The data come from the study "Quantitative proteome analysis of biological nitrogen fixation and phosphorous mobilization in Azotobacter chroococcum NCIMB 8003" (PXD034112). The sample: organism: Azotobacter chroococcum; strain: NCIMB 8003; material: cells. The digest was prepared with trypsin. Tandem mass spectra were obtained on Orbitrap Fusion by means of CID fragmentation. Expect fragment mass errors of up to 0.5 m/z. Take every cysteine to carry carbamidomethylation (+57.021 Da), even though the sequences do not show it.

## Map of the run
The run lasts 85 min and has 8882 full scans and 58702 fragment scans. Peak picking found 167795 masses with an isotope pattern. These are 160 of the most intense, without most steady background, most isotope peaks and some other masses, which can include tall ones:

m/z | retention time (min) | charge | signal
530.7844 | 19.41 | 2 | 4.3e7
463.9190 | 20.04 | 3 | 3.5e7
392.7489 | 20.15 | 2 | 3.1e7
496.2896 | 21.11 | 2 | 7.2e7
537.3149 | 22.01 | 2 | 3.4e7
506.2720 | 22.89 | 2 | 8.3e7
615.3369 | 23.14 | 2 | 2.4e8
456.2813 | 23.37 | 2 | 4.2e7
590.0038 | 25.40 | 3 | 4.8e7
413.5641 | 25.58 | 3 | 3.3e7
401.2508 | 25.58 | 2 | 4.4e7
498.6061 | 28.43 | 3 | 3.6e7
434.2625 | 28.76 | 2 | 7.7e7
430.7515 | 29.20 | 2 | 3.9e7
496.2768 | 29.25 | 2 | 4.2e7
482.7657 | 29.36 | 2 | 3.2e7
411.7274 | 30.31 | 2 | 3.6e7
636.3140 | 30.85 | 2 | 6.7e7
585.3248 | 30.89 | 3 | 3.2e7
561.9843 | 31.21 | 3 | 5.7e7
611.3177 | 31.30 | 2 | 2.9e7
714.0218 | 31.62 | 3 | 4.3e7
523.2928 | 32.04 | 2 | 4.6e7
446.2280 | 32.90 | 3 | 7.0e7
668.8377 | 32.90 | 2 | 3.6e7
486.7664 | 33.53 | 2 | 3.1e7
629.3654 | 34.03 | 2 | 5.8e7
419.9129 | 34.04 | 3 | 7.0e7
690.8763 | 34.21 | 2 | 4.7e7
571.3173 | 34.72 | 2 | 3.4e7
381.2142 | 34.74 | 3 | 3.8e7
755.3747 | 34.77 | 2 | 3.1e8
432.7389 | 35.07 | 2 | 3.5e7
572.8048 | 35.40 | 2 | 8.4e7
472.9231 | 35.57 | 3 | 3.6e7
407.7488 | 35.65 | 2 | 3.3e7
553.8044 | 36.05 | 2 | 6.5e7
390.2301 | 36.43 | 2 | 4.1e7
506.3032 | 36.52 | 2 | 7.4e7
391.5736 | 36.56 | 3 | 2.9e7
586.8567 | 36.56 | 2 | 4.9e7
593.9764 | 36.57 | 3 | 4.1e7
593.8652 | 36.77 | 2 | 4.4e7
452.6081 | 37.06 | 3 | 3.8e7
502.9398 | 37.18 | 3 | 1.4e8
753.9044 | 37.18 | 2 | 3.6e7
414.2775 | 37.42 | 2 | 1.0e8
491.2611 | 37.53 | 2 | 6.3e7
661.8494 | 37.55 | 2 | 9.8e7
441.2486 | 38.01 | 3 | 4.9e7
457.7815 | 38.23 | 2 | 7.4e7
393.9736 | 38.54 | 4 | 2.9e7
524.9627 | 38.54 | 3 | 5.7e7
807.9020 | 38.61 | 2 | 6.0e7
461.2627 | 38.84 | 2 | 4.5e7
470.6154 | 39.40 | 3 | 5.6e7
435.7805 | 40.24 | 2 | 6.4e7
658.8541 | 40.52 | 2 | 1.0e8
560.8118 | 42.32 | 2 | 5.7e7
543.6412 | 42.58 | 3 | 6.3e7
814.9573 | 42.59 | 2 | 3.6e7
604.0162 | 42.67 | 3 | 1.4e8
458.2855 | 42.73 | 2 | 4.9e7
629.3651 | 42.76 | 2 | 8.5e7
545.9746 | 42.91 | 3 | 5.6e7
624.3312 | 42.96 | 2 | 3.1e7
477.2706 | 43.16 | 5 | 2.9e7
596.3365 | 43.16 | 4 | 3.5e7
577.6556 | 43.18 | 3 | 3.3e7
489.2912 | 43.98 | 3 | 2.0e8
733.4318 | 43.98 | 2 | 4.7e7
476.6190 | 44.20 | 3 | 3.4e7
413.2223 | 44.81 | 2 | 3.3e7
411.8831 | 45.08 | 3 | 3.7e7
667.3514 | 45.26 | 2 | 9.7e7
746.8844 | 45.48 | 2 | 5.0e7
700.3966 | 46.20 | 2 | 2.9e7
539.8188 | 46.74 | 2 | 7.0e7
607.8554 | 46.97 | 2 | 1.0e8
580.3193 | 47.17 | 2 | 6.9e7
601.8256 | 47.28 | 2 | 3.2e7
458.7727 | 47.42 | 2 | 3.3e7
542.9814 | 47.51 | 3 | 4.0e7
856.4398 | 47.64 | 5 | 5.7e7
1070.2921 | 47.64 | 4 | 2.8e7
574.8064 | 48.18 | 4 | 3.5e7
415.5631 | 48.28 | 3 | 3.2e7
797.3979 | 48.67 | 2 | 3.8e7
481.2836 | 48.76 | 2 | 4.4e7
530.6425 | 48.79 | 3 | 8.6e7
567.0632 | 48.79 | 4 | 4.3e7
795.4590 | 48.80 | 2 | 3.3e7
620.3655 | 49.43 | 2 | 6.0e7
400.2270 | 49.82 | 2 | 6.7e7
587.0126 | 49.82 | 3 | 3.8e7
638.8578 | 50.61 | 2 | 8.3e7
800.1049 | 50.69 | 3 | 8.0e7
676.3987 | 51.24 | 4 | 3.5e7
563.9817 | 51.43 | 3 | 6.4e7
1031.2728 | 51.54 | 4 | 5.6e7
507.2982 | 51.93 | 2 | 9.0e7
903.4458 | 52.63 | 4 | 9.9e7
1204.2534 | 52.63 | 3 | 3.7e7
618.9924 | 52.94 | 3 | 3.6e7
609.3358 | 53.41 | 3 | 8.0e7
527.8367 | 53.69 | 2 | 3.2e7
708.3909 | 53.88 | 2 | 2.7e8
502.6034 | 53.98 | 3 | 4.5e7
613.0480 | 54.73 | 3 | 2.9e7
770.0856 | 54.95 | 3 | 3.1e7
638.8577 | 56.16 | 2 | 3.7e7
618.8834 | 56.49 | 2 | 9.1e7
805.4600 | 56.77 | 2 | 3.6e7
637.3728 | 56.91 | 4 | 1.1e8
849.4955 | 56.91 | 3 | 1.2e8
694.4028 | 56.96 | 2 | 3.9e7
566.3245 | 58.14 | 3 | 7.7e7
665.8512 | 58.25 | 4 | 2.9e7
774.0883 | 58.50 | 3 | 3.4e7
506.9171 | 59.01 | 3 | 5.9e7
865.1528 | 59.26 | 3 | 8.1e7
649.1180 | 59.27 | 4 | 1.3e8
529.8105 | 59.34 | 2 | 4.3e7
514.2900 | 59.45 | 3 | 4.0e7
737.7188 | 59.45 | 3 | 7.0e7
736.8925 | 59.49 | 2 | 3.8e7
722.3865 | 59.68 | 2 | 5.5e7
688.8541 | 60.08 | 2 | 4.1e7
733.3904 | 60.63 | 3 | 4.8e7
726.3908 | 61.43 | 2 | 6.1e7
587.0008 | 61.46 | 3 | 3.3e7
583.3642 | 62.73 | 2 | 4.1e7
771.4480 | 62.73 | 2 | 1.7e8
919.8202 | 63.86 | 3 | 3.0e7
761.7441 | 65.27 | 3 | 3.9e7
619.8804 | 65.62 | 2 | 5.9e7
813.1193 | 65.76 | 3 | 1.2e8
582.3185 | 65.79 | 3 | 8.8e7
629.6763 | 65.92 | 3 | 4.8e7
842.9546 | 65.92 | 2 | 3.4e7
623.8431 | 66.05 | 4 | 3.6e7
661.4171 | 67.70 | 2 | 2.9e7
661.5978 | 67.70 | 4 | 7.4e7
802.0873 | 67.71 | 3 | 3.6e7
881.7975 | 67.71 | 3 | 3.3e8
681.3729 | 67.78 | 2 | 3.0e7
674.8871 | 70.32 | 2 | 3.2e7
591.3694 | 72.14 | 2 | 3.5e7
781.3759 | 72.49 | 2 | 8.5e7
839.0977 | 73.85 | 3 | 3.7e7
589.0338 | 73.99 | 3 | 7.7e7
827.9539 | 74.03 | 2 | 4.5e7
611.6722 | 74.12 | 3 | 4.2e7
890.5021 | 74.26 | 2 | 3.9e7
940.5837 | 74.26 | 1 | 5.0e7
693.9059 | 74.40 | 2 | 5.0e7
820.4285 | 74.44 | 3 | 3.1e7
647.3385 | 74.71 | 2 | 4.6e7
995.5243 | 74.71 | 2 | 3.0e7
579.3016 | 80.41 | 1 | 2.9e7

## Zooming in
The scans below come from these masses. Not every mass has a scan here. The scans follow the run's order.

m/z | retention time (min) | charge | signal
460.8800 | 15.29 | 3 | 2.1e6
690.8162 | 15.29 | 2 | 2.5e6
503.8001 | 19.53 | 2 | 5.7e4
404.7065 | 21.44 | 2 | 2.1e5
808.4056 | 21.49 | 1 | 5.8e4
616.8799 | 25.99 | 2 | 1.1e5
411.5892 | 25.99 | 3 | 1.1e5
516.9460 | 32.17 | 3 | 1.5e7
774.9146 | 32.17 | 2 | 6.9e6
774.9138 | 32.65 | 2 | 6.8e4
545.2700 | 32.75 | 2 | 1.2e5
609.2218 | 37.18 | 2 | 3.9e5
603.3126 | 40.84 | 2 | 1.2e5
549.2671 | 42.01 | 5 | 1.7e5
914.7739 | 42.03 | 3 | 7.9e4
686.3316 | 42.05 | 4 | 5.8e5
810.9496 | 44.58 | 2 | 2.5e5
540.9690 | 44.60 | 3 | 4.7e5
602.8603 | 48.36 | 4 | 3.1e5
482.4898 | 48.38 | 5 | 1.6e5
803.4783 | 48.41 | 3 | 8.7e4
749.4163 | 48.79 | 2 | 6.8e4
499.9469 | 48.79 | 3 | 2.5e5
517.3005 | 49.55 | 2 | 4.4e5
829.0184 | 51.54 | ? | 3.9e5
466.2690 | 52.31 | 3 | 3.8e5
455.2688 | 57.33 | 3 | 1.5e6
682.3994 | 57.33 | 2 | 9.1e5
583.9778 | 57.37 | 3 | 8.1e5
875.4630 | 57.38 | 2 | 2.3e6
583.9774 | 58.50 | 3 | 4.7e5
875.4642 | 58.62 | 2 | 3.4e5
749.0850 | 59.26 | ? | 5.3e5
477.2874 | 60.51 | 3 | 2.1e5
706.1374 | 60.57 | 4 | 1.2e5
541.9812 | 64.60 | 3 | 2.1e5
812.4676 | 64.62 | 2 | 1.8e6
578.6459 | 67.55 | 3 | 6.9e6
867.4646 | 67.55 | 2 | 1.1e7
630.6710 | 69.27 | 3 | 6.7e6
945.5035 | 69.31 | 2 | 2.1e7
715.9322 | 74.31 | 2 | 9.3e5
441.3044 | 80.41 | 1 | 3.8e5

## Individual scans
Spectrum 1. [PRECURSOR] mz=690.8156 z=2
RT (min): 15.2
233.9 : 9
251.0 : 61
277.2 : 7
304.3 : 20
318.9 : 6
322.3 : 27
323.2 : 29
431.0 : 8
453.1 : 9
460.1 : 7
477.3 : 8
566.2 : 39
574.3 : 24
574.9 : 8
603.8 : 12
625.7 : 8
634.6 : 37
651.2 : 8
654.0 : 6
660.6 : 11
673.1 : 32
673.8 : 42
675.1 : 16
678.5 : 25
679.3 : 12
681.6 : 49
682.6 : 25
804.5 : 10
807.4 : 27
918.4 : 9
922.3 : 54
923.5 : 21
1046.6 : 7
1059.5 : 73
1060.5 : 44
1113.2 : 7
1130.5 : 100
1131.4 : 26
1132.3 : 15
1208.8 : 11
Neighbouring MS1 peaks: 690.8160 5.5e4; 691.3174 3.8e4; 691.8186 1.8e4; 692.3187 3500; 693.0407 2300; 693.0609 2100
Leading candidate: LHAHDETNQCR (near certain, 99%)
Assigned peaks:
| m/z | ion |
|---|---|
| 251.0 | b2 |
| 304.3 | b3-18 |
| 322.3 | b3 |
| 460.1 | b8^2 |
| 566.2 | y9^2 |
| 574.3 | b5 |
| 603.8 | b10^2 |
| 634.6 | y10^2 |
| 678.5 | y5 |
| 679.3 | y5+i |
| 681.6 | prec-18^2 |
| 804.5 | b7 |
| 807.4 | y6 |
| 918.4 | b8 |
| 922.3 | y7 |
| 923.5 | y7+i |
| 1046.6 | b9 |
| 1059.5 | y8 |
| 1060.5 | y8+i |
| 1130.5 | y9 |
| 1131.4 | y9+i |

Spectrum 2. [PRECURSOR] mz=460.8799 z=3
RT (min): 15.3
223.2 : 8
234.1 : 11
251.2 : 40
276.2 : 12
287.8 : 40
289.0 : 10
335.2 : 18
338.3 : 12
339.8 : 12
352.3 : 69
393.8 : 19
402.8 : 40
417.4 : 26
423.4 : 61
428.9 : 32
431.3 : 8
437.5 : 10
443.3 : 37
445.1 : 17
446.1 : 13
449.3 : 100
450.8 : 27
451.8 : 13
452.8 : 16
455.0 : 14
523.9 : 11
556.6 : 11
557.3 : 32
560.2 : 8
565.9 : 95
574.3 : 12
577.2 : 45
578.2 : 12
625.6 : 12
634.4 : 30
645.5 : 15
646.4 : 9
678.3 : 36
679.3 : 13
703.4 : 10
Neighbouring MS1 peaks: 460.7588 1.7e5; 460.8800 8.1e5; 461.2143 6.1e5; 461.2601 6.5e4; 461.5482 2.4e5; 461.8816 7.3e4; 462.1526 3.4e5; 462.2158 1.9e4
The same neutral mass as scan 1, at another charge and at about the same time. Recurring here: scan 1's b2, b5, y5, y9^2 and y10^2.
Leading candidate: LHAHDETNQCR (near certain, 99%)
Assigned peaks:
| m/z | ion |
|---|---|
| 223.2 | a2 |
| 251.2 | b2 |
| 287.8 | b5^2 |
| 335.2 | y2 |
| 339.8 | y5^2 |
| 352.3 | b6^2 |
| 393.8 | b7-18^2 |
| 402.8 | b7^2 |
| 423.4 | y10^3 |
| 431.3 | a4 |
| 450.8 | b8-18^2 |
| 455.0 | prec-18^3 |
| 523.9 | b9^2 |
| 560.2 | y4-17 |
| 565.9 | y9^2 |
| 574.3 | b5 |
| 577.2 | y4 |
| 578.2 | y4+i |
| 634.4 | y10^2 |
| 678.3 | y5 |
| 679.3 | y5+i |
| 703.4 | b6 |

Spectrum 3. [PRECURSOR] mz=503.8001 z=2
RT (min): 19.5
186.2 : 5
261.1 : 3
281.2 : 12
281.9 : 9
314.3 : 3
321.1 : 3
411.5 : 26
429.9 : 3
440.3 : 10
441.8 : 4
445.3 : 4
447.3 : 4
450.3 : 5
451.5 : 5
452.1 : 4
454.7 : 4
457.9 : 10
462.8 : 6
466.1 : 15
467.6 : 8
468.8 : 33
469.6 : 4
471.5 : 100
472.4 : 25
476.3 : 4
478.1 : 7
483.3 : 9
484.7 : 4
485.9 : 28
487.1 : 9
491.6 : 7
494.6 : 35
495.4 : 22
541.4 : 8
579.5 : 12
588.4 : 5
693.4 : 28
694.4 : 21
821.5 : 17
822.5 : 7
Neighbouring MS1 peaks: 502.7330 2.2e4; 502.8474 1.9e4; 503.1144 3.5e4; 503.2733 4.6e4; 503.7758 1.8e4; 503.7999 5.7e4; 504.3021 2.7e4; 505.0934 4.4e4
Leading candidate: GKKNIFSGR (near certain, 98%)
Assigned peaks:
| m/z | ion |
|---|---|
| 186.2 | b2 |
| 281.2 | y5-18^2 |
| 314.3 | b3 |
| 411.5 | y7^2 |
| 494.6 | prec-18^2 |
| 541.4 | b5 |
| 579.5 | y5 |
| 693.4 | y6 |
| 821.5 | y7 |
| 822.5 | y7+i |

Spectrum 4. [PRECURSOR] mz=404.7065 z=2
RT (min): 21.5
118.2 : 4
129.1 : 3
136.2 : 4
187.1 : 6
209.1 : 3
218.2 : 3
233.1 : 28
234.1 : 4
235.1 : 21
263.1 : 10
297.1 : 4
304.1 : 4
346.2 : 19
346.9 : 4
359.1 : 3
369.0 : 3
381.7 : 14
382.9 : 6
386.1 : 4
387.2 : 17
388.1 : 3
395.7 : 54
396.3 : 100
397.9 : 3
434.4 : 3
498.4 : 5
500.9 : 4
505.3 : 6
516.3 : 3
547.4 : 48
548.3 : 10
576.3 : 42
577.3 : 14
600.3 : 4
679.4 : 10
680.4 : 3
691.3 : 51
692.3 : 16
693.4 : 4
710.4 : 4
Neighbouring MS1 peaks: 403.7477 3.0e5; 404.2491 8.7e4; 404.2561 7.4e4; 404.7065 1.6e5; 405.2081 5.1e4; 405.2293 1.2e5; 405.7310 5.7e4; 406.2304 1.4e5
Leading candidate: AHPQAADV (near certain, 99%)
Assigned peaks:
| m/z | ion |
|---|---|
| 118.2 | y1 |
| 209.1 | b2 |
| 233.1 | y2 |
| 304.1 | y3 |
| 346.2 | b7^2 |
| 395.7 | prec-18^2 |
| 505.3 | b5 |
| 576.3 | b6 |
| 577.3 | b6+i |
| 600.3 | y6 |
| 691.3 | b7 |
| 692.3 | b7+i |

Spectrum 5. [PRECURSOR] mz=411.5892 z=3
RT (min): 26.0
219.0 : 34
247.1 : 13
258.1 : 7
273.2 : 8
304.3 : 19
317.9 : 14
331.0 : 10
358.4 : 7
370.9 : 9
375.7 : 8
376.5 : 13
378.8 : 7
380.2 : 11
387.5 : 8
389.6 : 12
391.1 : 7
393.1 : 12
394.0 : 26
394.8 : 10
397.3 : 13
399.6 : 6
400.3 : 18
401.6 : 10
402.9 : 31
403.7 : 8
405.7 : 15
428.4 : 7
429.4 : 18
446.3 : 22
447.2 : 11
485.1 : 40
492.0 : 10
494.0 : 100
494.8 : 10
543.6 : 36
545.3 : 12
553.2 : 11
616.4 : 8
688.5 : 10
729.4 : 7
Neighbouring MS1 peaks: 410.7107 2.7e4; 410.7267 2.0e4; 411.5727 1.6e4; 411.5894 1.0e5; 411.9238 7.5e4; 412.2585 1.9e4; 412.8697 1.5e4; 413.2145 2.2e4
Leading candidate: FVEKLAVGKNK (near certain, 99%)
Assigned peaks:
| m/z | ion |
|---|---|
| 219.0 | a2 |
| 247.1 | b2 |
| 273.2 | y5^2 |
| 405.7 | prec-18^3 |
| 429.4 | y8^2 |
| 446.3 | y4 |
| 494.0 | y9^2 |
| 543.6 | y10^2 or b10^2 |
| 545.3 | y5 |
| 616.4 | y6 |
| 688.5 | b6 |
| 729.4 | y7 |

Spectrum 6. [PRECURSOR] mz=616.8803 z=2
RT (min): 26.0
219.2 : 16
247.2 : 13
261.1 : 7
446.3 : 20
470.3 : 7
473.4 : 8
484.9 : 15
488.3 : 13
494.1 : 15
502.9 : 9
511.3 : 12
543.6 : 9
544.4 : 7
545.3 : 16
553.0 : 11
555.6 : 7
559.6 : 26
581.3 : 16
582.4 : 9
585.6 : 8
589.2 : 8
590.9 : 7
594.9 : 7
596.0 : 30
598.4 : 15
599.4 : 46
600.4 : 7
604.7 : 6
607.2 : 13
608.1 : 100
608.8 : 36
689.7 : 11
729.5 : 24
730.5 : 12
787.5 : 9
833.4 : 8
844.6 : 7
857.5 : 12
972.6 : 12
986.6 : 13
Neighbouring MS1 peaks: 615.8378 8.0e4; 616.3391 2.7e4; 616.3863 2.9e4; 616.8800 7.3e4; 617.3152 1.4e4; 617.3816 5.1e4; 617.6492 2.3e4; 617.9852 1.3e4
Same neutral mass as scan 5, at another charge and at about the same time. Shared peaks include scan 5's b2, y4, y5 and y7.
Leading candidate: FVEKLAVGKNK (near certain, 99%)
Assigned peaks:
| m/z | ion |
|---|---|
| 219.2 | a2 |
| 247.2 | b2 |
| 261.1 | y2 |
| 446.3 | y4 |
| 484.9 | y9-18^2 |
| 545.3 | y5 |
| 599.4 | b5-18 or y6-17 |
| 608.1 | prec-18^2 |
| 608.8 | prec-17^2 |
| 729.5 | y7 |
| 730.5 | y7+i |
| 787.5 | b7 |
| 844.6 | b8 |
| 857.5 | y8 |
| 972.6 | b9 |
| 986.6 | y9 |

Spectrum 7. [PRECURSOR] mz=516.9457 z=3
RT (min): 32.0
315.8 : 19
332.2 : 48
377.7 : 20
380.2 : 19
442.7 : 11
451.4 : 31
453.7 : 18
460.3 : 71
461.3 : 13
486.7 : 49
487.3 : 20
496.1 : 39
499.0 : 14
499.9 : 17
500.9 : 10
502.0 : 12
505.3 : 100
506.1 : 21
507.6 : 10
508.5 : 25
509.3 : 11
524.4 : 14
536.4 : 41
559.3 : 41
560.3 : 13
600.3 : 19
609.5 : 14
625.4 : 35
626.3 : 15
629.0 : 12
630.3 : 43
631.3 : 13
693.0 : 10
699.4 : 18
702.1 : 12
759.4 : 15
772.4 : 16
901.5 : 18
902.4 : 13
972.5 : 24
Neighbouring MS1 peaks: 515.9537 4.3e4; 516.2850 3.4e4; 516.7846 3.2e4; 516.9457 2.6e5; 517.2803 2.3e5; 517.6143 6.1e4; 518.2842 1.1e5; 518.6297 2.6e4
Leading candidate: EGQKVTFEAVQGQK (near certain, 99%)
Assigned peaks:
| m/z | ion |
|---|---|
| 315.8 | y6^2 |
| 332.2 | y3 |
| 380.2 | y7^2 |
| 451.4 | b8-18^2 |
| 453.7 | y8^2 |
| 460.3 | y4 or b8^2 |
| 486.7 | b9-18^2 |
| 496.1 | b9^2 |
| 524.4 | b5-18 |
| 536.4 | b10-18^2 |
| 559.3 | y5 |
| 560.3 | y5+i |
| 600.3 | b11-18^2 |
| 609.5 | b11^2 |
| 625.4 | b6-18 |
| 629.0 | b12-18^2 |
| 630.3 | y6 |
| 631.3 | y6+i |
| 693.0 | b13-18^2 |
| 702.1 | b13^2 or y13-17^2 |
| 759.4 | y7 |
| 772.4 | b7-18 |
| 972.5 | b9-18 |

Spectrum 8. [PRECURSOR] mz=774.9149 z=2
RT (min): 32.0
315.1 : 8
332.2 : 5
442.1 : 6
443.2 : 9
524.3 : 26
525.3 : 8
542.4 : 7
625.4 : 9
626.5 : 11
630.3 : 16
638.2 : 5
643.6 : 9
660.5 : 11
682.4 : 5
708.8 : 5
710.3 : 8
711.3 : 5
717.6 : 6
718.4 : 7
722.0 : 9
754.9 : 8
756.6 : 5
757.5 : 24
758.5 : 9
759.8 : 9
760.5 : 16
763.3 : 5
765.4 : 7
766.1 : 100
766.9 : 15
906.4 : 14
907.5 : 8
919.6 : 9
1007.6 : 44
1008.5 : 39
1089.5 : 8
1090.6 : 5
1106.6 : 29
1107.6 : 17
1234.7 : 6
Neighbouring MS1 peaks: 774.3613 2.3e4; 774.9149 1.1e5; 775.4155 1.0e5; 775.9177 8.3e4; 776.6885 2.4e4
Leading candidate: EGQKVTFEAVQGQK (near certain, 99%)
Assigned peaks:
| m/z | ion |
|---|---|
| 315.1 | b3 |
| 332.2 | y3 |
| 443.2 | b4 |
| 524.3 | b5-18 |
| 625.4 | b6-18 |
| 626.5 | b6-17 |
| 630.3 | y6 |
| 643.6 | b6 |
| 710.3 | y13^2 |
| 766.1 | prec-18^2 |
| 906.4 | y8 |
| 907.5 | y8+i |
| 919.6 | b8 |
| 1007.6 | y9 |
| 1106.6 | y10 |
| 1107.6 | y10+i |
| 1234.7 | y11 |

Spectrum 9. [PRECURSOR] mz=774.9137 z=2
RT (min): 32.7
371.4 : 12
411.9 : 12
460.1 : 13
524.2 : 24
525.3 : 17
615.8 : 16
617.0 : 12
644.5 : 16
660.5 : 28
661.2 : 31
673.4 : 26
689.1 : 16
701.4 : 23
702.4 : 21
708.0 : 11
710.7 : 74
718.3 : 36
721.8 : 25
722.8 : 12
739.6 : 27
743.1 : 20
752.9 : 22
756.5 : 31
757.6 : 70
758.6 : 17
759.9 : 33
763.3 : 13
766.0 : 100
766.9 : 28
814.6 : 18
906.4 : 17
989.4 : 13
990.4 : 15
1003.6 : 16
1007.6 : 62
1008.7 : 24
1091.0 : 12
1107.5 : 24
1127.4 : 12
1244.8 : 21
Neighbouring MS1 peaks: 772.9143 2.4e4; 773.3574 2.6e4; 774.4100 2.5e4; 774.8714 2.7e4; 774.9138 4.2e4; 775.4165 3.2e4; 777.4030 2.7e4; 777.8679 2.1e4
Same precursor as scan 8. Recurring here: that scan's y8, y9 and y13^2.
Leading candidate: EGQKVTFEAVQGQK (near certain, 99%)
Assigned peaks:
| m/z | ion |
|---|---|
| 460.1 | y4 |
| 524.2 | b5-18 |
| 710.7 | y13^2 |
| 766.0 | prec-18^2 |
| 906.4 | y8 |
| 1007.6 | y9 |
| 1008.7 | y9+i |

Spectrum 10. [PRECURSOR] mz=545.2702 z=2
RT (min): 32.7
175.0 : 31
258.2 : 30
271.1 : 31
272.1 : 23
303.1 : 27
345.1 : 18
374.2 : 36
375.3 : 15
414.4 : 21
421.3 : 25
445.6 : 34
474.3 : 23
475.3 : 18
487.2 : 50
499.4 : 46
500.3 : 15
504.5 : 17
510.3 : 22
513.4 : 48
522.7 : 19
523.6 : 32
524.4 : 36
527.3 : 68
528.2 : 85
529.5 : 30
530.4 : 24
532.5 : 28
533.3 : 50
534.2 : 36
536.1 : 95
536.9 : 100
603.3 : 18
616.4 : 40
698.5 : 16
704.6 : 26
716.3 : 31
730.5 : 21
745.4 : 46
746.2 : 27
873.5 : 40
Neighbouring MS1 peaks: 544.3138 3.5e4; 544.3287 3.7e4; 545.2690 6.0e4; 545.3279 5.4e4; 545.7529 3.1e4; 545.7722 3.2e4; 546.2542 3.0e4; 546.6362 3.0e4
Leading candidate: DTGAEELAQR (near certain, 99%)
Assigned peaks:
| m/z | ion |
|---|---|
| 175.0 | y1 |
| 303.1 | y2 |
| 345.1 | b4 |
| 374.2 | y3 |
| 474.3 | b5 |
| 487.2 | y4 |
| 536.1 | prec-18^2 |
| 603.3 | b6 |
| 616.4 | y5 |
| 698.5 | b7-18 |
| 716.3 | b7 |
| 745.4 | y6 |
| 746.2 | y6+i |
| 873.5 | y8 |

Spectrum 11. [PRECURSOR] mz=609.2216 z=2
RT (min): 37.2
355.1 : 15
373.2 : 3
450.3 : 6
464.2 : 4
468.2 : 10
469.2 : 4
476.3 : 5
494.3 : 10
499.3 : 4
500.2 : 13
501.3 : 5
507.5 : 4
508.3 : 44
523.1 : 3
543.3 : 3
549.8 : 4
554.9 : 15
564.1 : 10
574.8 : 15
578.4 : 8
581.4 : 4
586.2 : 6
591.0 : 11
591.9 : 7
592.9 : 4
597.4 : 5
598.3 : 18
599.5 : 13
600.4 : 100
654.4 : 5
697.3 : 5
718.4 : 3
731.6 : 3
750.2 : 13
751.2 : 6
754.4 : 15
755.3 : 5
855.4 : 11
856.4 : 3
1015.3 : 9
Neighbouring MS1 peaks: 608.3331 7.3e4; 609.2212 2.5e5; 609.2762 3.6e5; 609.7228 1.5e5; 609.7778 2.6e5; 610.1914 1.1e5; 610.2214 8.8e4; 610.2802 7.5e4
Leading candidate: GECGCGESFNT (very likely, 90%)
Assigned peaks:
| m/z | ion |
|---|---|
| 450.3 | y4-18 |
| 468.2 | y4 |
| 469.2 | y4+i |
| 564.1 | b5 |
| 597.4 | y5 |
| 600.4 | prec-18^2 |
| 654.4 | y6 |
| 750.2 | b7 |
| 751.2 | b7+i |

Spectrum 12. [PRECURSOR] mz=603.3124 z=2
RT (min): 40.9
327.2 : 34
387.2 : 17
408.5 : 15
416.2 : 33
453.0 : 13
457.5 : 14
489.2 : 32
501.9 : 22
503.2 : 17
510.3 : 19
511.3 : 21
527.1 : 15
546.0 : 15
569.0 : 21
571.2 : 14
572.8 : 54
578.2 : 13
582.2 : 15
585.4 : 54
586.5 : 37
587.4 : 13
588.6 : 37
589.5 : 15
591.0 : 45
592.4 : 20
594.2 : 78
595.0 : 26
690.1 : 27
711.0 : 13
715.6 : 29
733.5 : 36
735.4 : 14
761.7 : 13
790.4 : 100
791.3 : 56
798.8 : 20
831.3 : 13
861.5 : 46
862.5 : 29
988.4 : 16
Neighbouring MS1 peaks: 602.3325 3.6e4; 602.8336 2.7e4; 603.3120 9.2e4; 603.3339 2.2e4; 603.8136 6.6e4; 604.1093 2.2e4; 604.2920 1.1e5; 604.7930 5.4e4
Leading candidate: DASAAGSDSLLAK (near certain, 99%)
Assigned peaks:
| m/z | ion |
|---|---|
| 327.2 | b4-18 |
| 416.2 | b5 |
| 510.3 | y11^2 |
| 546.0 | y12^2 |
| 594.2 | prec-18^2 |
| 733.5 | y7 |
| 790.4 | y8 |
| 791.3 | y8+i |
| 861.5 | y9 |
| 862.5 | y9+i |
| 988.4 | b11 |

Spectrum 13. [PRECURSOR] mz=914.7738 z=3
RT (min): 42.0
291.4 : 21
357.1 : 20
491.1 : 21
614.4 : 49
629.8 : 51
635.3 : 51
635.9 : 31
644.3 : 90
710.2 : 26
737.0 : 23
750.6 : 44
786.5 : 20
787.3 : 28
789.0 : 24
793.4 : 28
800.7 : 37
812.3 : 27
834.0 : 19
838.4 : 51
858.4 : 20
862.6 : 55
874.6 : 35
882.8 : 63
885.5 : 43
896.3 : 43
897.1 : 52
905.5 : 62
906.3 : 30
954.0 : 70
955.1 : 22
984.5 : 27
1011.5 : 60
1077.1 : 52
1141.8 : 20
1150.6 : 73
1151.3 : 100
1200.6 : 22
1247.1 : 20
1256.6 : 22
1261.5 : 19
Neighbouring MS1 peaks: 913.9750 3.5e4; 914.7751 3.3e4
Leading candidate: TELVFMDHAQAPDQHAQEAEYRR (very likely, 90%)
Assigned peaks:
| m/z | ion |
|---|---|
| 644.3 | y10^2 |
| 750.6 | y12^2 or b20^3 |
| 800.7 | y20^3 |
| 838.4 | y21^3 |
| 885.5 | y15^2 |
| 896.3 | b16^2 |
| 954.0 | y16^2 |
| 1011.5 | y17^2 |
| 1077.1 | y18^2 |
| 1150.6 | y19^2 |
| 1256.6 | y21^2 |

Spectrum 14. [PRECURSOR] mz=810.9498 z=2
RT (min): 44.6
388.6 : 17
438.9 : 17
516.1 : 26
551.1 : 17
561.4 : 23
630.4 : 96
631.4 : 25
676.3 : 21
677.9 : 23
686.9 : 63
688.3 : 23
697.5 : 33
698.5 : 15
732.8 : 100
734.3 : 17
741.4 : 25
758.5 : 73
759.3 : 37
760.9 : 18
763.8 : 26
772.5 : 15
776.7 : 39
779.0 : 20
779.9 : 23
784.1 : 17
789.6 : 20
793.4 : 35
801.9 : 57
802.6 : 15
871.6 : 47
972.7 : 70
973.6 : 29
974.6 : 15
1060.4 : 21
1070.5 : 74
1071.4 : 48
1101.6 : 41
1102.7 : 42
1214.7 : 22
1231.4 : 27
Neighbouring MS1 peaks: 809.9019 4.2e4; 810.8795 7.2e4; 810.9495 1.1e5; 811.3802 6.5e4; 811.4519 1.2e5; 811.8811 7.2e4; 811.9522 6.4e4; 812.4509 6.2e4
Leading candidate: TFGTLETLKNAQAAR (near certain, 99%)
Assigned peaks:
| m/z | ion |
|---|---|
| 630.4 | y6 |
| 677.9 | y13-18^2 |
| 686.9 | y13^2 |
| 741.4 | y7-17 |
| 758.5 | y7 |
| 801.9 | prec-18^2 |
| 871.6 | y8 |
| 972.7 | y9 |
| 1101.6 | y10 |
| 1214.7 | y11 |

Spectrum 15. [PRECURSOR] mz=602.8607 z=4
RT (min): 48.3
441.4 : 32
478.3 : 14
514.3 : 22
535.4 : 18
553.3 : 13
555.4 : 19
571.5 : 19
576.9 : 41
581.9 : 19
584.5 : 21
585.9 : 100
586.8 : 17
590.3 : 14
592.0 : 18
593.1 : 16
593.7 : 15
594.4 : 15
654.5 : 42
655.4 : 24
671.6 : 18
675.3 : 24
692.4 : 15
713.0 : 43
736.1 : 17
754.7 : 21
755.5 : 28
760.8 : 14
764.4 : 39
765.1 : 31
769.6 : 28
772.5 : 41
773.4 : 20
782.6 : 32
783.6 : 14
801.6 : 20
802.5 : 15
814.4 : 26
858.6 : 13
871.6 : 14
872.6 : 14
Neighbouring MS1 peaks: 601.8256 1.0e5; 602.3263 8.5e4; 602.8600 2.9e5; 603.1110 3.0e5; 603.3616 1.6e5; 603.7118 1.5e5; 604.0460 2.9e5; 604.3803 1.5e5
Leading candidate: VERGIVKVGEEVEIVGIRPTTK (near certain, 99%)
Assigned peaks:
| m/z | ion |
|---|---|
| 441.4 | b8^2 |
| 555.4 | b5 |
| 585.9 | y16^3 |
| 654.5 | b6 |
| 655.4 | b6+i |
| 671.6 | y12^2 |
| 713.0 | b13^2 |
| 736.1 | y13^2 |
| 764.4 | y14^2 |
| 769.6 | b14^2 |
| 772.5 | y7 |
| 773.4 | y7+i |
| 782.6 | b7 |
| 783.6 | b7+i |
| 871.6 | y8 |

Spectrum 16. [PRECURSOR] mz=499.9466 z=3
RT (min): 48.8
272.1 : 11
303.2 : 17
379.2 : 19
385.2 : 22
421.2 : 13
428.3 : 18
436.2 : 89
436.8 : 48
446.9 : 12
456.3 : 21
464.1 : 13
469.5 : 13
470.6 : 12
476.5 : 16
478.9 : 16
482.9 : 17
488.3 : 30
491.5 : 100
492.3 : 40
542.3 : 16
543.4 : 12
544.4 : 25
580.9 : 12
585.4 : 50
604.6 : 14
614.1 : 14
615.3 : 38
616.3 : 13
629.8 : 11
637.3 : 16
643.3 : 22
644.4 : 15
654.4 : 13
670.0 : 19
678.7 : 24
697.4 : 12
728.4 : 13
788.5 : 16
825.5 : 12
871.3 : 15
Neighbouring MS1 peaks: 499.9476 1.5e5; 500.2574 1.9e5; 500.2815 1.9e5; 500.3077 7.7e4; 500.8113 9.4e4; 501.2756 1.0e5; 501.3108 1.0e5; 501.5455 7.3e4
Leading candidate: AAETQKLLTYGFR (near certain, 99%)
Assigned peaks:
| m/z | ion |
|---|---|
| 272.1 | b3 |
| 379.2 | y3 |
| 428.3 | b8^2 |
| 476.5 | y12^3 |
| 478.9 | b9^2 |
| 542.3 | y4 |
| 614.1 | y10^2 |
| 643.3 | y5 |
| 678.7 | y11^2 |

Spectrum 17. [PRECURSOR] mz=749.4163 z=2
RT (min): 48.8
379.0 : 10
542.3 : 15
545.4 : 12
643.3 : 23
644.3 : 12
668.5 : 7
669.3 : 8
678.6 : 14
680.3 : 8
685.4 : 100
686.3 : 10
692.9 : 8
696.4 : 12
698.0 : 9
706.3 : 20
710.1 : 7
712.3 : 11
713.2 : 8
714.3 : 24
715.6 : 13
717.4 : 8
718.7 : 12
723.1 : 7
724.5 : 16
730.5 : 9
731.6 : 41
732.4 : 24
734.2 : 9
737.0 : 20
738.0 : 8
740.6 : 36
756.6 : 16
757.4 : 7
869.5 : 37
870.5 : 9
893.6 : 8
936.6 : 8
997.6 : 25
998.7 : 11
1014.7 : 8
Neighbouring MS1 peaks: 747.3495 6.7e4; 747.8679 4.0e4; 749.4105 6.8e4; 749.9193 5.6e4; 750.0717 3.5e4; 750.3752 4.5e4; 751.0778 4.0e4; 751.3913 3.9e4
Same neutral mass as scan 16, at another charge and at about the same time. Recurring here: scan 16's y4, y5 and y11^2.
Leading candidate: AAETQKLLTYGFR (near certain, 99%)
Assigned peaks:
| m/z | ion |
|---|---|
| 542.3 | y4 |
| 643.3 | y5 |
| 644.3 | y5+i |
| 678.6 | y11^2 |
| 740.6 | prec-18^2 |
| 869.5 | y7 |
| 870.5 | y7+i |
| 997.6 | y8 |
| 998.7 | y8+i |

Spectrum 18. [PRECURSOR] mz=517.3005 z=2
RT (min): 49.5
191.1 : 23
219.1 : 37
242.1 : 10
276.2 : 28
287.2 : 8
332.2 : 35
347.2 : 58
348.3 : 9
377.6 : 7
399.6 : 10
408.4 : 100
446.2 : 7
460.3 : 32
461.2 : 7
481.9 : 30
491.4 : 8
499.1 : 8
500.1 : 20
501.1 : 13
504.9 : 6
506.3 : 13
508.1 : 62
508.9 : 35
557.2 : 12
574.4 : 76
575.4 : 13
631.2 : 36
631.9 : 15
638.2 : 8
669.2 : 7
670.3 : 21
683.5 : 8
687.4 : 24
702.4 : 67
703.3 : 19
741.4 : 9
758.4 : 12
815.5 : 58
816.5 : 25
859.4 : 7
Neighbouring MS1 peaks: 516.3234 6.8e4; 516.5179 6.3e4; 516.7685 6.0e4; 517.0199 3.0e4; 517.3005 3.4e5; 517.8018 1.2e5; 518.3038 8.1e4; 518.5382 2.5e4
Leading candidate: AFLQNLATR (near certain, 99%)
Assigned peaks:
| m/z | ion |
|---|---|
| 191.1 | a2 |
| 219.1 | b2 |
| 276.2 | y2 |
| 332.2 | b3 |
| 347.2 | y3 |
| 408.4 | y7^2 |
| 460.3 | y4 |
| 461.2 | y4+i |
| 481.9 | y8^2 |
| 508.1 | prec-18^2 |
| 574.4 | y5 |
| 575.4 | y5+i |
| 670.3 | b6-17 |
| 687.4 | b6 |
| 702.4 | y6 |
| 703.3 | y6+i |
| 741.4 | b7-17 |
| 758.4 | b7 |
| 815.5 | y7 |
| 816.5 | y7+i |
| 859.4 | b8 |

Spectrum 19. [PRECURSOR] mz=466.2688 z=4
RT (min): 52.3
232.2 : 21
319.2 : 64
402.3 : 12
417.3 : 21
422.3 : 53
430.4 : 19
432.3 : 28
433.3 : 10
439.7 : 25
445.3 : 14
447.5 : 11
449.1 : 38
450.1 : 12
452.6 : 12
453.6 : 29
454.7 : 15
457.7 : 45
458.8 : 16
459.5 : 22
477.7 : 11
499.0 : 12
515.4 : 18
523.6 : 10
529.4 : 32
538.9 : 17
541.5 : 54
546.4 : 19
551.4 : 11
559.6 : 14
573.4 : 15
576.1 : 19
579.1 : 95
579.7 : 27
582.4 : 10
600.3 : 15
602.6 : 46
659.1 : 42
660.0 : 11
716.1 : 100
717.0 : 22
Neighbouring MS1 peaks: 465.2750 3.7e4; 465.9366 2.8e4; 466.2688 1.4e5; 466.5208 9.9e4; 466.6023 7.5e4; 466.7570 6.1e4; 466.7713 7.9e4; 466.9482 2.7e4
Leading candidate: APTLPKDHLMVINLSGR (likely, 80%)
Assigned peaks:
| m/z | ion |
|---|---|
| 232.2 | y2 |
| 319.2 | y3 |
| 432.3 | y4 |
| 433.3 | y4+i |
| 445.3 | y8^2 |
| 546.4 | y5 |
| 602.6 | b11^2 |
| 659.1 | b12^2 |
| 716.1 | b13^2 |

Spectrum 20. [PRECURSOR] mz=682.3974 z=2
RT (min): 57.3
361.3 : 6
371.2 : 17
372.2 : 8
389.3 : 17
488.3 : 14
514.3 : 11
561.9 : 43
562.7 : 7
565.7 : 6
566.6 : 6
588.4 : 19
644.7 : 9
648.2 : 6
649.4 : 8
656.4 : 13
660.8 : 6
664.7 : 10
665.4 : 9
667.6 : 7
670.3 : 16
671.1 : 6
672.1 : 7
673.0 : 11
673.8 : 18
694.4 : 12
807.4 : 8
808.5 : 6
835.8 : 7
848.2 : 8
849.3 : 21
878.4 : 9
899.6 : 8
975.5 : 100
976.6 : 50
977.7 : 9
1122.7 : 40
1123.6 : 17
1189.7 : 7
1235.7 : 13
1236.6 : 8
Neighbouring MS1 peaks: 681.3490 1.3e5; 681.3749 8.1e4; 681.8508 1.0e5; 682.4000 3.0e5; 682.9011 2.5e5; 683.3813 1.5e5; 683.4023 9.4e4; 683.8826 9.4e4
Leading candidate: KLFPALYQLDR (near certain, 99%)
Assigned peaks:
| m/z | ion |
|---|---|
| 361.3 | a3 |
| 371.2 | b3-18 |
| 389.3 | b3 |
| 488.3 | y8^2 |
| 514.3 | y4-17 |
| 561.9 | y9^2 |
| 694.4 | y5 |
| 807.4 | y6 |
| 878.4 | y7 |
| 975.5 | y8 |
| 976.6 | y8+i |
| 1122.7 | y9 |
| 1123.6 | y9+i |
| 1189.7 | b10 |
| 1235.7 | y10 |
| 1236.6 | y10+i |

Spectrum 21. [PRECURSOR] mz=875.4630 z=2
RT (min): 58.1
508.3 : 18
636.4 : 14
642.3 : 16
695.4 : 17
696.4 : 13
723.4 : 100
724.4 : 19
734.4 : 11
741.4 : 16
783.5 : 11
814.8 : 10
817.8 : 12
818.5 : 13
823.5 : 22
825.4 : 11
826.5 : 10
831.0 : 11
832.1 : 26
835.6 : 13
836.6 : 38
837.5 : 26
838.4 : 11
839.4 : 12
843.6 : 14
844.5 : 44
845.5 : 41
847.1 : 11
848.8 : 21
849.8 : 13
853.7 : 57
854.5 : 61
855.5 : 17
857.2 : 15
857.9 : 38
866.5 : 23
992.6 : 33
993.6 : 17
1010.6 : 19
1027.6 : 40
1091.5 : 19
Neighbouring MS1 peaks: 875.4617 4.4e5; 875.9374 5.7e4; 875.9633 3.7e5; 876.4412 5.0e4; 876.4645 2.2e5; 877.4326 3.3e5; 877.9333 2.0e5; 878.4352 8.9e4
Leading candidate: ALVNNM(ox)VIGVSQGFER (very likely, 90%)
Assigned peaks:
| m/z | ion |
|---|---|
| 508.3 | y4 |
| 636.4 | y5 |
| 642.3 | b6-17 |
| 723.4 | y6 |
| 724.4 | y6+i |
| 741.4 | b7-17 |
| 783.5 | y14^2 |
| 854.5 | b8-17 |
| 855.5 | b8-17+i |
| 866.5 | prec-18^2 |
| 992.6 | y9 |
| 993.6 | y9+i |
| 1010.6 | b10-17 |
| 1027.6 | b10 |
| 1091.5 | y10 |

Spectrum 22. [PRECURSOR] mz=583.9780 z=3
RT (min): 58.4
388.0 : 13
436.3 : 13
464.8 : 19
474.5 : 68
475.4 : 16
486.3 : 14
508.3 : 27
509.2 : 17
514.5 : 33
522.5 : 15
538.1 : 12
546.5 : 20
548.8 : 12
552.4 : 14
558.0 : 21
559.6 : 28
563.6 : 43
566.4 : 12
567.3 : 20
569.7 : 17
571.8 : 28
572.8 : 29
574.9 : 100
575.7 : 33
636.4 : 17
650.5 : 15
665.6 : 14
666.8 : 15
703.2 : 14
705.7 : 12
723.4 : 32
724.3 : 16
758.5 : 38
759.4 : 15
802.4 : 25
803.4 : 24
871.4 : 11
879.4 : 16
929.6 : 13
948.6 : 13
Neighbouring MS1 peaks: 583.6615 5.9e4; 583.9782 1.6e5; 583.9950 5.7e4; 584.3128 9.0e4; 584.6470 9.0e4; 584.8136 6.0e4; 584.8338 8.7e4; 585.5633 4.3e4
The same neutral mass as scan 21, in a different charge state and at about the same time. Recurring here: that scan's y4, y5 and y6.
Leading candidate: ALVNNM(ox)VIGVSQGFER (very likely, 90%)
Assigned peaks:
| m/z | ion |
|---|---|
| 436.3 | b8^2 |
| 464.8 | b9^2 |
| 508.3 | y4 |
| 514.5 | b10^2 |
| 546.5 | y10^2 |
| 548.8 | b11-18^2 |
| 558.0 | b11^2 |
| 636.4 | y5 |
| 650.5 | b13^2 |
| 723.4 | y6 |
| 724.3 | y6+i |
| 758.5 | b7 |
| 759.4 | b7+i |
| 879.4 | y8 |

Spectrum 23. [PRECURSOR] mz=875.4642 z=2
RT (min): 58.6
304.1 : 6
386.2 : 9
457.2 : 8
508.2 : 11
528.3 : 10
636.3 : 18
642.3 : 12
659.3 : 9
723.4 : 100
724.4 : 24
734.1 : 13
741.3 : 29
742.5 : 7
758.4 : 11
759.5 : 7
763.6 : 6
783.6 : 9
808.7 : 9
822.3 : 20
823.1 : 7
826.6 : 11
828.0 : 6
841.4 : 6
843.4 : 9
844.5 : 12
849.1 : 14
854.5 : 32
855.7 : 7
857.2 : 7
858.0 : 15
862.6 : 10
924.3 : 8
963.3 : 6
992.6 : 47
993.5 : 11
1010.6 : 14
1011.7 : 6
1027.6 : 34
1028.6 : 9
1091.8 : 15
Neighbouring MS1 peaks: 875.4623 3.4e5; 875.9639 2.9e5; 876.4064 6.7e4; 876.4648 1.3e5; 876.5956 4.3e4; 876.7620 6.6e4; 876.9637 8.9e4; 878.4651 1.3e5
Same neutral mass as scan 22, at another charge and at about the same time. The peaks in common include scan 22's b7, y4, y5 and y6.
Leading candidate: ALVNNM(ox)VIGVSQGFER (near certain, 99%)
Assigned peaks:
| m/z | ion |
|---|---|
| 304.1 | y2 |
| 508.2 | y4 |
| 636.3 | y5 |
| 642.3 | b6-17 |
| 659.3 | b6 |
| 723.4 | y6 |
| 724.4 | y6+i |
| 734.1 | y13^2 |
| 741.3 | b7-17 |
| 742.5 | b7-17+i |
| 758.4 | b7 |
| 783.6 | y14^2 |
| 854.5 | b8-17 |
| 855.7 | b8-17+i |
| 992.6 | y9 |
| 993.5 | y9+i |
| 1010.6 | b10-17 |
| 1011.7 | b10-17+i |
| 1027.6 | b10 |
| 1028.6 | b10+i |

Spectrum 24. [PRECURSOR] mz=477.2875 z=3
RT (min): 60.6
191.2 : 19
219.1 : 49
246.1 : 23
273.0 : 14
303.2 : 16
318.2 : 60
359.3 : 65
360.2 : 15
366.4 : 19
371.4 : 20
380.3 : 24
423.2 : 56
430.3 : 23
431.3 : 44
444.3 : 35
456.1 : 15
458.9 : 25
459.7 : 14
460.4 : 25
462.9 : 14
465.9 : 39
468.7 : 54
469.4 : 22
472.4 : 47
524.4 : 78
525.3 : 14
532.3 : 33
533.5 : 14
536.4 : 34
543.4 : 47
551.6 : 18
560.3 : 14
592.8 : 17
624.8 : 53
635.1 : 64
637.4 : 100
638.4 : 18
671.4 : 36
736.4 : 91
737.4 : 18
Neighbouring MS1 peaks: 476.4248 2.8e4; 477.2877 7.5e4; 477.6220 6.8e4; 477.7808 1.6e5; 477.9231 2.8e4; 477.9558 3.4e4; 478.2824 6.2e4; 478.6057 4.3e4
Leading candidate: FNDRLLGAALLAR (near certain, 99%)
Assigned peaks:
| m/z | ion |
|---|---|
| 246.1 | y2 |
| 359.3 | y3 |
| 371.4 | b6-18^2 |
| 380.3 | b6^2 |
| 444.3 | b8^2 |
| 472.4 | y4 |
| 536.4 | b10^2 |
| 543.4 | y5 |
| 592.8 | b11^2 |
| 671.4 | y7 |

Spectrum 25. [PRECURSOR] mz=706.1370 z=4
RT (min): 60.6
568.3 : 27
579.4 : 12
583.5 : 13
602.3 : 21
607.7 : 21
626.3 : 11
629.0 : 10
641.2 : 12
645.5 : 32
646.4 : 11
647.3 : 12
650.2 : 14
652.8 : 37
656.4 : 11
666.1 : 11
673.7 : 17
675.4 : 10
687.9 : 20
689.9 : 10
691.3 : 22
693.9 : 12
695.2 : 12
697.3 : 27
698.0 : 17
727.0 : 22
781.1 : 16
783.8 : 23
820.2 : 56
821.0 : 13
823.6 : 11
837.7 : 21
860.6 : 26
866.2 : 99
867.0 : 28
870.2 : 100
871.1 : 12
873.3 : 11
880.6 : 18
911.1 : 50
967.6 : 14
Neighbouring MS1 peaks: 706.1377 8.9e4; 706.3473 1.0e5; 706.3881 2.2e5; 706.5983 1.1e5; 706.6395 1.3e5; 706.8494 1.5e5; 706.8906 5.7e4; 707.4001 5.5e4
Leading candidate: not identified

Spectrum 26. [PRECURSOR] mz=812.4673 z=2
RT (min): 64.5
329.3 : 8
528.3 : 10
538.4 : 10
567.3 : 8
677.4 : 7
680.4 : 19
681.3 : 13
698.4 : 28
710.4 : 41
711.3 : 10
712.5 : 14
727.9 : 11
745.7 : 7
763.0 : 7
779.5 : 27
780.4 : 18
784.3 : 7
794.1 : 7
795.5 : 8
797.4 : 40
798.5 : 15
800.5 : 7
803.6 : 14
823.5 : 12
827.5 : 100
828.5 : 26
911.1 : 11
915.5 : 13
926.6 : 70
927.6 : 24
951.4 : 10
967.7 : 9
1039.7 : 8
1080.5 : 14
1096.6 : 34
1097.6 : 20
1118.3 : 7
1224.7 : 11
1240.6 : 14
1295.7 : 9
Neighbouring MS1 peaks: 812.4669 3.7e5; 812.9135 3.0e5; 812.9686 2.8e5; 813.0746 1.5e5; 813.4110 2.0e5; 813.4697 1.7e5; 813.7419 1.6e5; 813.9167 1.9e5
Leading candidate: SIQAQGIVPDIVVER (near certain, 99%)
Assigned peaks:
| m/z | ion |
|---|---|
| 329.3 | b3 |
| 528.3 | b5 |
| 567.3 | b6-18 |
| 680.4 | b7-18 |
| 698.4 | b7 |
| 712.5 | y13^2 |
| 779.5 | b8-18 |
| 797.4 | b8 |
| 798.5 | b8+i |
| 803.6 | prec-18^2 |
| 827.5 | y7 |
| 828.5 | y7+i |
| 926.6 | y8 |
| 927.6 | y8+i |
| 1039.7 | y9 |
| 1096.6 | y10 |
| 1097.6 | y10+i |
| 1224.7 | y11 |
| 1295.7 | y12 |

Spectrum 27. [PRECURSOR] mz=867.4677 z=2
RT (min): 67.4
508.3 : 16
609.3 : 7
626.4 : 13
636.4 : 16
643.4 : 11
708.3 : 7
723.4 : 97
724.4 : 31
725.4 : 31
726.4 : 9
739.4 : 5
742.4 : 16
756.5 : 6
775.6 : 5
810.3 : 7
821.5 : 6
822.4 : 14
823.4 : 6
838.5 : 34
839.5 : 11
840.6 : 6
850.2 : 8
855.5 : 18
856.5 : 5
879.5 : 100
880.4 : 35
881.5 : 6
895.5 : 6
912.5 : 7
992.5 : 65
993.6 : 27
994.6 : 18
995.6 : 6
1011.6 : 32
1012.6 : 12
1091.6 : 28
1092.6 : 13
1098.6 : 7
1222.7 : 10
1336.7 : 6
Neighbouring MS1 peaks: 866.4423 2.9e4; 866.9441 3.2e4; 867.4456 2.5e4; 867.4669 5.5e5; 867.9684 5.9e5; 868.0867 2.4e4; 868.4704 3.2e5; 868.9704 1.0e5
Against scan 21, this peptide measures about 15.99 Da lighter. Recurring here: scan 21's y4, y5, y6, y9 and y10. Shifted by that mass, divided by the ion's charge: that scan's b10 to 1011.6, y14^2 to 775.6.
Leading candidate: ALVNNMVIGVSQGFER (near certain, 99%)
Assigned peaks:
| m/z | ion |
|---|---|
| 508.3 | y4 |
| 626.4 | b6-17 |
| 636.4 | y5 |
| 643.4 | b6 |
| 723.4 | y6 |
| 724.4 | y6+i |
| 725.4 | b7-17 |
| 726.4 | b7-17+i |
| 742.4 | b7 |
| 775.6 | y14^2 |
| 822.4 | y7 |
| 823.4 | y7+i |
| 838.5 | b8-17 |
| 839.5 | b8-17+i |
| 855.5 | b8 |
| 856.5 | b8+i |
| 879.5 | y8 |
| 880.4 | y8+i |
| 895.5 | b9-17 |
| 912.5 | b9 |
| 992.5 | y9 |
| 1011.6 | b10 |
| 1012.6 | b10+i |
| 1091.6 | y10 |
| 1092.6 | y10+i |
| 1098.6 | b11 |
| 1222.7 | y11 |
| 1336.7 | y12 |

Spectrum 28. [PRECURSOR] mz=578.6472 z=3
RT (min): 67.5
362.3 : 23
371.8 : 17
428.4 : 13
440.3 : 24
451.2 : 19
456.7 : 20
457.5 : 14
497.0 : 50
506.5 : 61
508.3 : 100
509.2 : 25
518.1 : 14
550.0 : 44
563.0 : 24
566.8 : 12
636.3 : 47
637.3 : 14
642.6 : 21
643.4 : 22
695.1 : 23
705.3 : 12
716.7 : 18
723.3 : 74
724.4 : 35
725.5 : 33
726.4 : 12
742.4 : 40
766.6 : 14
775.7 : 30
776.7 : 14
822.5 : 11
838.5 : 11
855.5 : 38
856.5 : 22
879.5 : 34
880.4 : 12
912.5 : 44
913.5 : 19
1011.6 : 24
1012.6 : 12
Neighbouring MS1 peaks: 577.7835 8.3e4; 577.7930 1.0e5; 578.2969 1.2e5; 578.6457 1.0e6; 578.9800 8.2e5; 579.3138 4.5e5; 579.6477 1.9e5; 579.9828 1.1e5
The same neutral mass as scan 27, in a different charge state and at about the same time. The peaks in common include scan 27's b9, b10, y4, y5, y6, y7, y8 and y14^2.
Leading candidate: ALVNNMVIGVSQGFER (near certain, 99%)
Assigned peaks:
| m/z | ion |
|---|---|
| 362.3 | y6^2 |
| 428.4 | b8^2 |
| 440.3 | y8^2 |
| 451.2 | y3 |
| 456.7 | b9^2 |
| 497.0 | y9^2 |
| 506.5 | b10^2 |
| 508.3 | y4 |
| 509.2 | y4+i |
| 550.0 | b11^2 |
| 636.3 | y5 |
| 637.3 | y5+i |
| 642.6 | b13^2 |
| 643.4 | b6 |
| 705.3 | y6-18 |
| 723.3 | y6 |
| 724.4 | y6+i |
| 742.4 | b7 |
| 766.6 | y14-18^2 |
| 775.7 | y14^2 |
| 822.5 | y7 |
| 838.5 | b8-17 |
| 855.5 | b8 |
| 856.5 | b8+i |
| 879.5 | y8 |
| 880.4 | y8+i |
| 912.5 | b9 |
| 913.5 | b9+i |
| 1011.6 | b10 |
| 1012.6 | b10+i |

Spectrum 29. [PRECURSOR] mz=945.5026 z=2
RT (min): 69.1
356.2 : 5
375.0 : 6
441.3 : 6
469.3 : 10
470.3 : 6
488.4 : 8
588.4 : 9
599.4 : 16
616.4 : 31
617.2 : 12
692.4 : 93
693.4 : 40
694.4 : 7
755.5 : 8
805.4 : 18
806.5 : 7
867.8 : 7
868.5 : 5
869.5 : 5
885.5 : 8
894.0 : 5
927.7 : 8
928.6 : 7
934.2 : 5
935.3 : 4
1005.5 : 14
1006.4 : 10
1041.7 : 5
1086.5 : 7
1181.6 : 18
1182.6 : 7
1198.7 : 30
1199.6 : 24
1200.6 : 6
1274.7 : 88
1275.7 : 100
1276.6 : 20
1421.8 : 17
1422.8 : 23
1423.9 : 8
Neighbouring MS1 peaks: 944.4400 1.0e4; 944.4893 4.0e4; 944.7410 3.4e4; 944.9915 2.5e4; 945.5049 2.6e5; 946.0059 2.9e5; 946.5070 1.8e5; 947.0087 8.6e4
Leading candidate: LQNLFPTAAEIPEQYR (very likely, 90%)
Assigned peaks:
| m/z | ion |
|---|---|
| 356.2 | b3 |
| 441.3 | a4 |
| 469.3 | b4 |
| 588.4 | a5 |
| 599.4 | b5-17 |
| 616.4 | b5 |
| 617.2 | b5+i |
| 692.4 | y5 |
| 693.4 | y5+i |
| 805.4 | y6 |
| 806.5 | y6+i |
| 885.5 | b8 |
| 1005.5 | y8 |
| 1006.4 | y8+i |
| 1181.6 | b11-17 |
| 1182.6 | b11-17+i |
| 1198.7 | b11 |
| 1199.6 | b11+i |
| 1274.7 | y11 |
| 1421.8 | y12 |

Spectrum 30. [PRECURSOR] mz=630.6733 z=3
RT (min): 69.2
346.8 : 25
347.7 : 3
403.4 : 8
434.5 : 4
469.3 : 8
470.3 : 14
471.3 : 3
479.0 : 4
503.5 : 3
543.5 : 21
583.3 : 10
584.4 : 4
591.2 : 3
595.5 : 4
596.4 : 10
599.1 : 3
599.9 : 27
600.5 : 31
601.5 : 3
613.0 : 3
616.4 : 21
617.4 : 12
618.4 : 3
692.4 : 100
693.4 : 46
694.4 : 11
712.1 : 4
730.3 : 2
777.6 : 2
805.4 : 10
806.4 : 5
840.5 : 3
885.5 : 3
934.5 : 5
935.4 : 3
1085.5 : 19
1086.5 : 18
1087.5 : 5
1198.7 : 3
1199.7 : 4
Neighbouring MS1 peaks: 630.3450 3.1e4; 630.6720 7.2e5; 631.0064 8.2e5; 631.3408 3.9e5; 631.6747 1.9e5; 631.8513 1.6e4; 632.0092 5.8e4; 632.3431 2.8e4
The same neutral mass as scan 29, at another charge and at about the same time. Recurring here: scan 29's b4, b5, b8, b11, y5 and y6.
Leading candidate: LQNLFPTAAEIPEQYR (very likely, 90%)
Assigned peaks:
| m/z | ion |
|---|---|
| 346.8 | y5^2 |
| 403.4 | y6^2 |
| 469.3 | b4 |
| 479.0 | b9^2 |
| 503.5 | y8^2 |
| 543.5 | b10^2 |
| 595.5 | y4 |
| 599.9 | b11^2 |
| 616.4 | b5 |
| 692.4 | y5 |
| 693.4 | y5+i |
| 805.4 | y6 |
| 806.4 | y6+i |
| 885.5 | b8 |
| 934.5 | y7 |
| 935.4 | y7+i |
| 1085.5 | b10 |
| 1198.7 | b11 |

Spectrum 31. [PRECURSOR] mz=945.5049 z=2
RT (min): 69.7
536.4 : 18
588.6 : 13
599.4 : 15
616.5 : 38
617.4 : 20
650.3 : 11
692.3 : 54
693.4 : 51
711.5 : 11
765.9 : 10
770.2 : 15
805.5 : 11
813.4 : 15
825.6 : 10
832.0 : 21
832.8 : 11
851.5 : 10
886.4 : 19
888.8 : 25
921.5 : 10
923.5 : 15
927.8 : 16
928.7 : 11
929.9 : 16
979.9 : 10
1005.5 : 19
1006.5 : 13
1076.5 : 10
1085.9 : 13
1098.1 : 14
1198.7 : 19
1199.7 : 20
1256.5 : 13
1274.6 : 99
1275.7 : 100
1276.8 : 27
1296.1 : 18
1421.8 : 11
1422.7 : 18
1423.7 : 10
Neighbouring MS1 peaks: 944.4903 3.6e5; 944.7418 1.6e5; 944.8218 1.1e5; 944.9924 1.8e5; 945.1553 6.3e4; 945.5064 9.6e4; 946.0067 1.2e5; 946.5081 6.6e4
Same neutral mass as scan 30, in a different charge state and at about the same time. The peaks in common include that scan's b5, b11, y5 and y6.
Leading candidate: LQNLFPTAAEIPEQYR (near certain, 99%)
Assigned peaks:
| m/z | ion |
|---|---|
| 599.4 | b5-17 |
| 616.5 | b5 |
| 617.4 | b5+i |
| 692.3 | y5 |
| 711.5 | y12^2 |
| 805.5 | y6 |
| 1005.5 | y8 |
| 1006.5 | y8+i |
| 1076.5 | y9 |
| 1198.7 | b11 |
| 1274.6 | y11 |
| 1421.8 | y12 |

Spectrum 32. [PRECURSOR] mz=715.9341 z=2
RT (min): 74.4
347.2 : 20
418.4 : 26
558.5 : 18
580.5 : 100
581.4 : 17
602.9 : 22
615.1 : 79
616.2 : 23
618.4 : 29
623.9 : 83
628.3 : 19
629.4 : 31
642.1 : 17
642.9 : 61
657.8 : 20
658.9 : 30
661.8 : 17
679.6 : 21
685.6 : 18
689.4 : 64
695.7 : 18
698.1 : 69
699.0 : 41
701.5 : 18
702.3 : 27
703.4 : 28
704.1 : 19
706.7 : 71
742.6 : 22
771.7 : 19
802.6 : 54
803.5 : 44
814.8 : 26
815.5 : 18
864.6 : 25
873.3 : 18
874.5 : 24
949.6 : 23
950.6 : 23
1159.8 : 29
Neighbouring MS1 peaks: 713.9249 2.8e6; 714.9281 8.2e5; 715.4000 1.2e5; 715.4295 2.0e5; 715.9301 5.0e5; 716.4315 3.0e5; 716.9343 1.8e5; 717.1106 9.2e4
Leading candidate: ALSPLFIASLAATR (near certain, 99%)
Assigned peaks:
| m/z | ion |
|---|---|
| 347.2 | y3 |
| 418.4 | y4 |
| 580.5 | y11^2 |
| 618.4 | y6 |
| 623.9 | y12^2 |
| 629.4 | b6 |
| 689.4 | y7 |
| 706.7 | prec-18^2 |
| 742.6 | b7 |
| 802.6 | y8 |
| 949.6 | y9 |
| 1159.8 | y11 |

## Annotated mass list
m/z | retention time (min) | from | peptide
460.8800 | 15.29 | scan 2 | LHAHDETNQCR
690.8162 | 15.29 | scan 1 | LHAHDETNQCR
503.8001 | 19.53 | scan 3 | GKKNIFSGR
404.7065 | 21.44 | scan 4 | AHPQAADV
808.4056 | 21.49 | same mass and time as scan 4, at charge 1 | AHPQAADV
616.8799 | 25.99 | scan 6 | FVEKLAVGKNK
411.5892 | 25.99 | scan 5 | FVEKLAVGKNK
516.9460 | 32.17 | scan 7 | EGQKVTFEAVQGQK
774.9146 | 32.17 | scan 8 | EGQKVTFEAVQGQK
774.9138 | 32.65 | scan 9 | EGQKVTFEAVQGQK
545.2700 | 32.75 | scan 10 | DTGAEELAQR
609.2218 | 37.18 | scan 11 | GECGCGESFNT
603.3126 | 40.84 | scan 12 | DASAAGSDSLLAK
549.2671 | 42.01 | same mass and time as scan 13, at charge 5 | TELVFMDHAQAPDQHAQEAEYRR
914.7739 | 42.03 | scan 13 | TELVFMDHAQAPDQHAQEAEYRR
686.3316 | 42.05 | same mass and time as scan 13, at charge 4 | TELVFMDHAQAPDQHAQEAEYRR
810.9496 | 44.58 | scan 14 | TFGTLETLKNAQAAR
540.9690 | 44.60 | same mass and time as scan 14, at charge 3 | TFGTLETLKNAQAAR
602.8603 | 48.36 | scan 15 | VERGIVKVGEEVEIVGIRPTTK
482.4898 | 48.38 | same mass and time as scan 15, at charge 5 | VERGIVKVGEEVEIVGIRPTTK
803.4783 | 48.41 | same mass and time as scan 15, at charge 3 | VERGIVKVGEEVEIVGIRPTTK
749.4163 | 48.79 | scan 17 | AAETQKLLTYGFR
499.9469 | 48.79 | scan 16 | AAETQKLLTYGFR
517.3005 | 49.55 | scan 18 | AFLQNLATR
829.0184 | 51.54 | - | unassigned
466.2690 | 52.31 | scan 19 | APTLPKDHLMVINLSGR (uncertain)
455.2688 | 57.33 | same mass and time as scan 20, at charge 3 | KLFPALYQLDR
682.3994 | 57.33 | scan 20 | KLFPALYQLDR
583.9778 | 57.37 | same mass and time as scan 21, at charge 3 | ALVNNM(ox)VIGVSQGFER
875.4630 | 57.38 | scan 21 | ALVNNM(ox)VIGVSQGFER
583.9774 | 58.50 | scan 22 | ALVNNM(ox)VIGVSQGFER
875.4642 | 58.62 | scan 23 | ALVNNM(ox)VIGVSQGFER
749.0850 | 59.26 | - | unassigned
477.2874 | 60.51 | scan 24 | FNDRLLGAALLAR
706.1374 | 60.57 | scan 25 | unassigned
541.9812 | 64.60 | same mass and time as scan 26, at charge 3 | SIQAQGIVPDIVVER
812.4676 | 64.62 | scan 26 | SIQAQGIVPDIVVER
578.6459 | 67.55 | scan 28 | ALVNNMVIGVSQGFER
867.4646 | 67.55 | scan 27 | ALVNNMVIGVSQGFER
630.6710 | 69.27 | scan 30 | LQNLFPTAAEIPEQYR
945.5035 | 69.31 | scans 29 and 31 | LQNLFPTAAEIPEQYR
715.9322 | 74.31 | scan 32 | ALSPLFIASLAATR
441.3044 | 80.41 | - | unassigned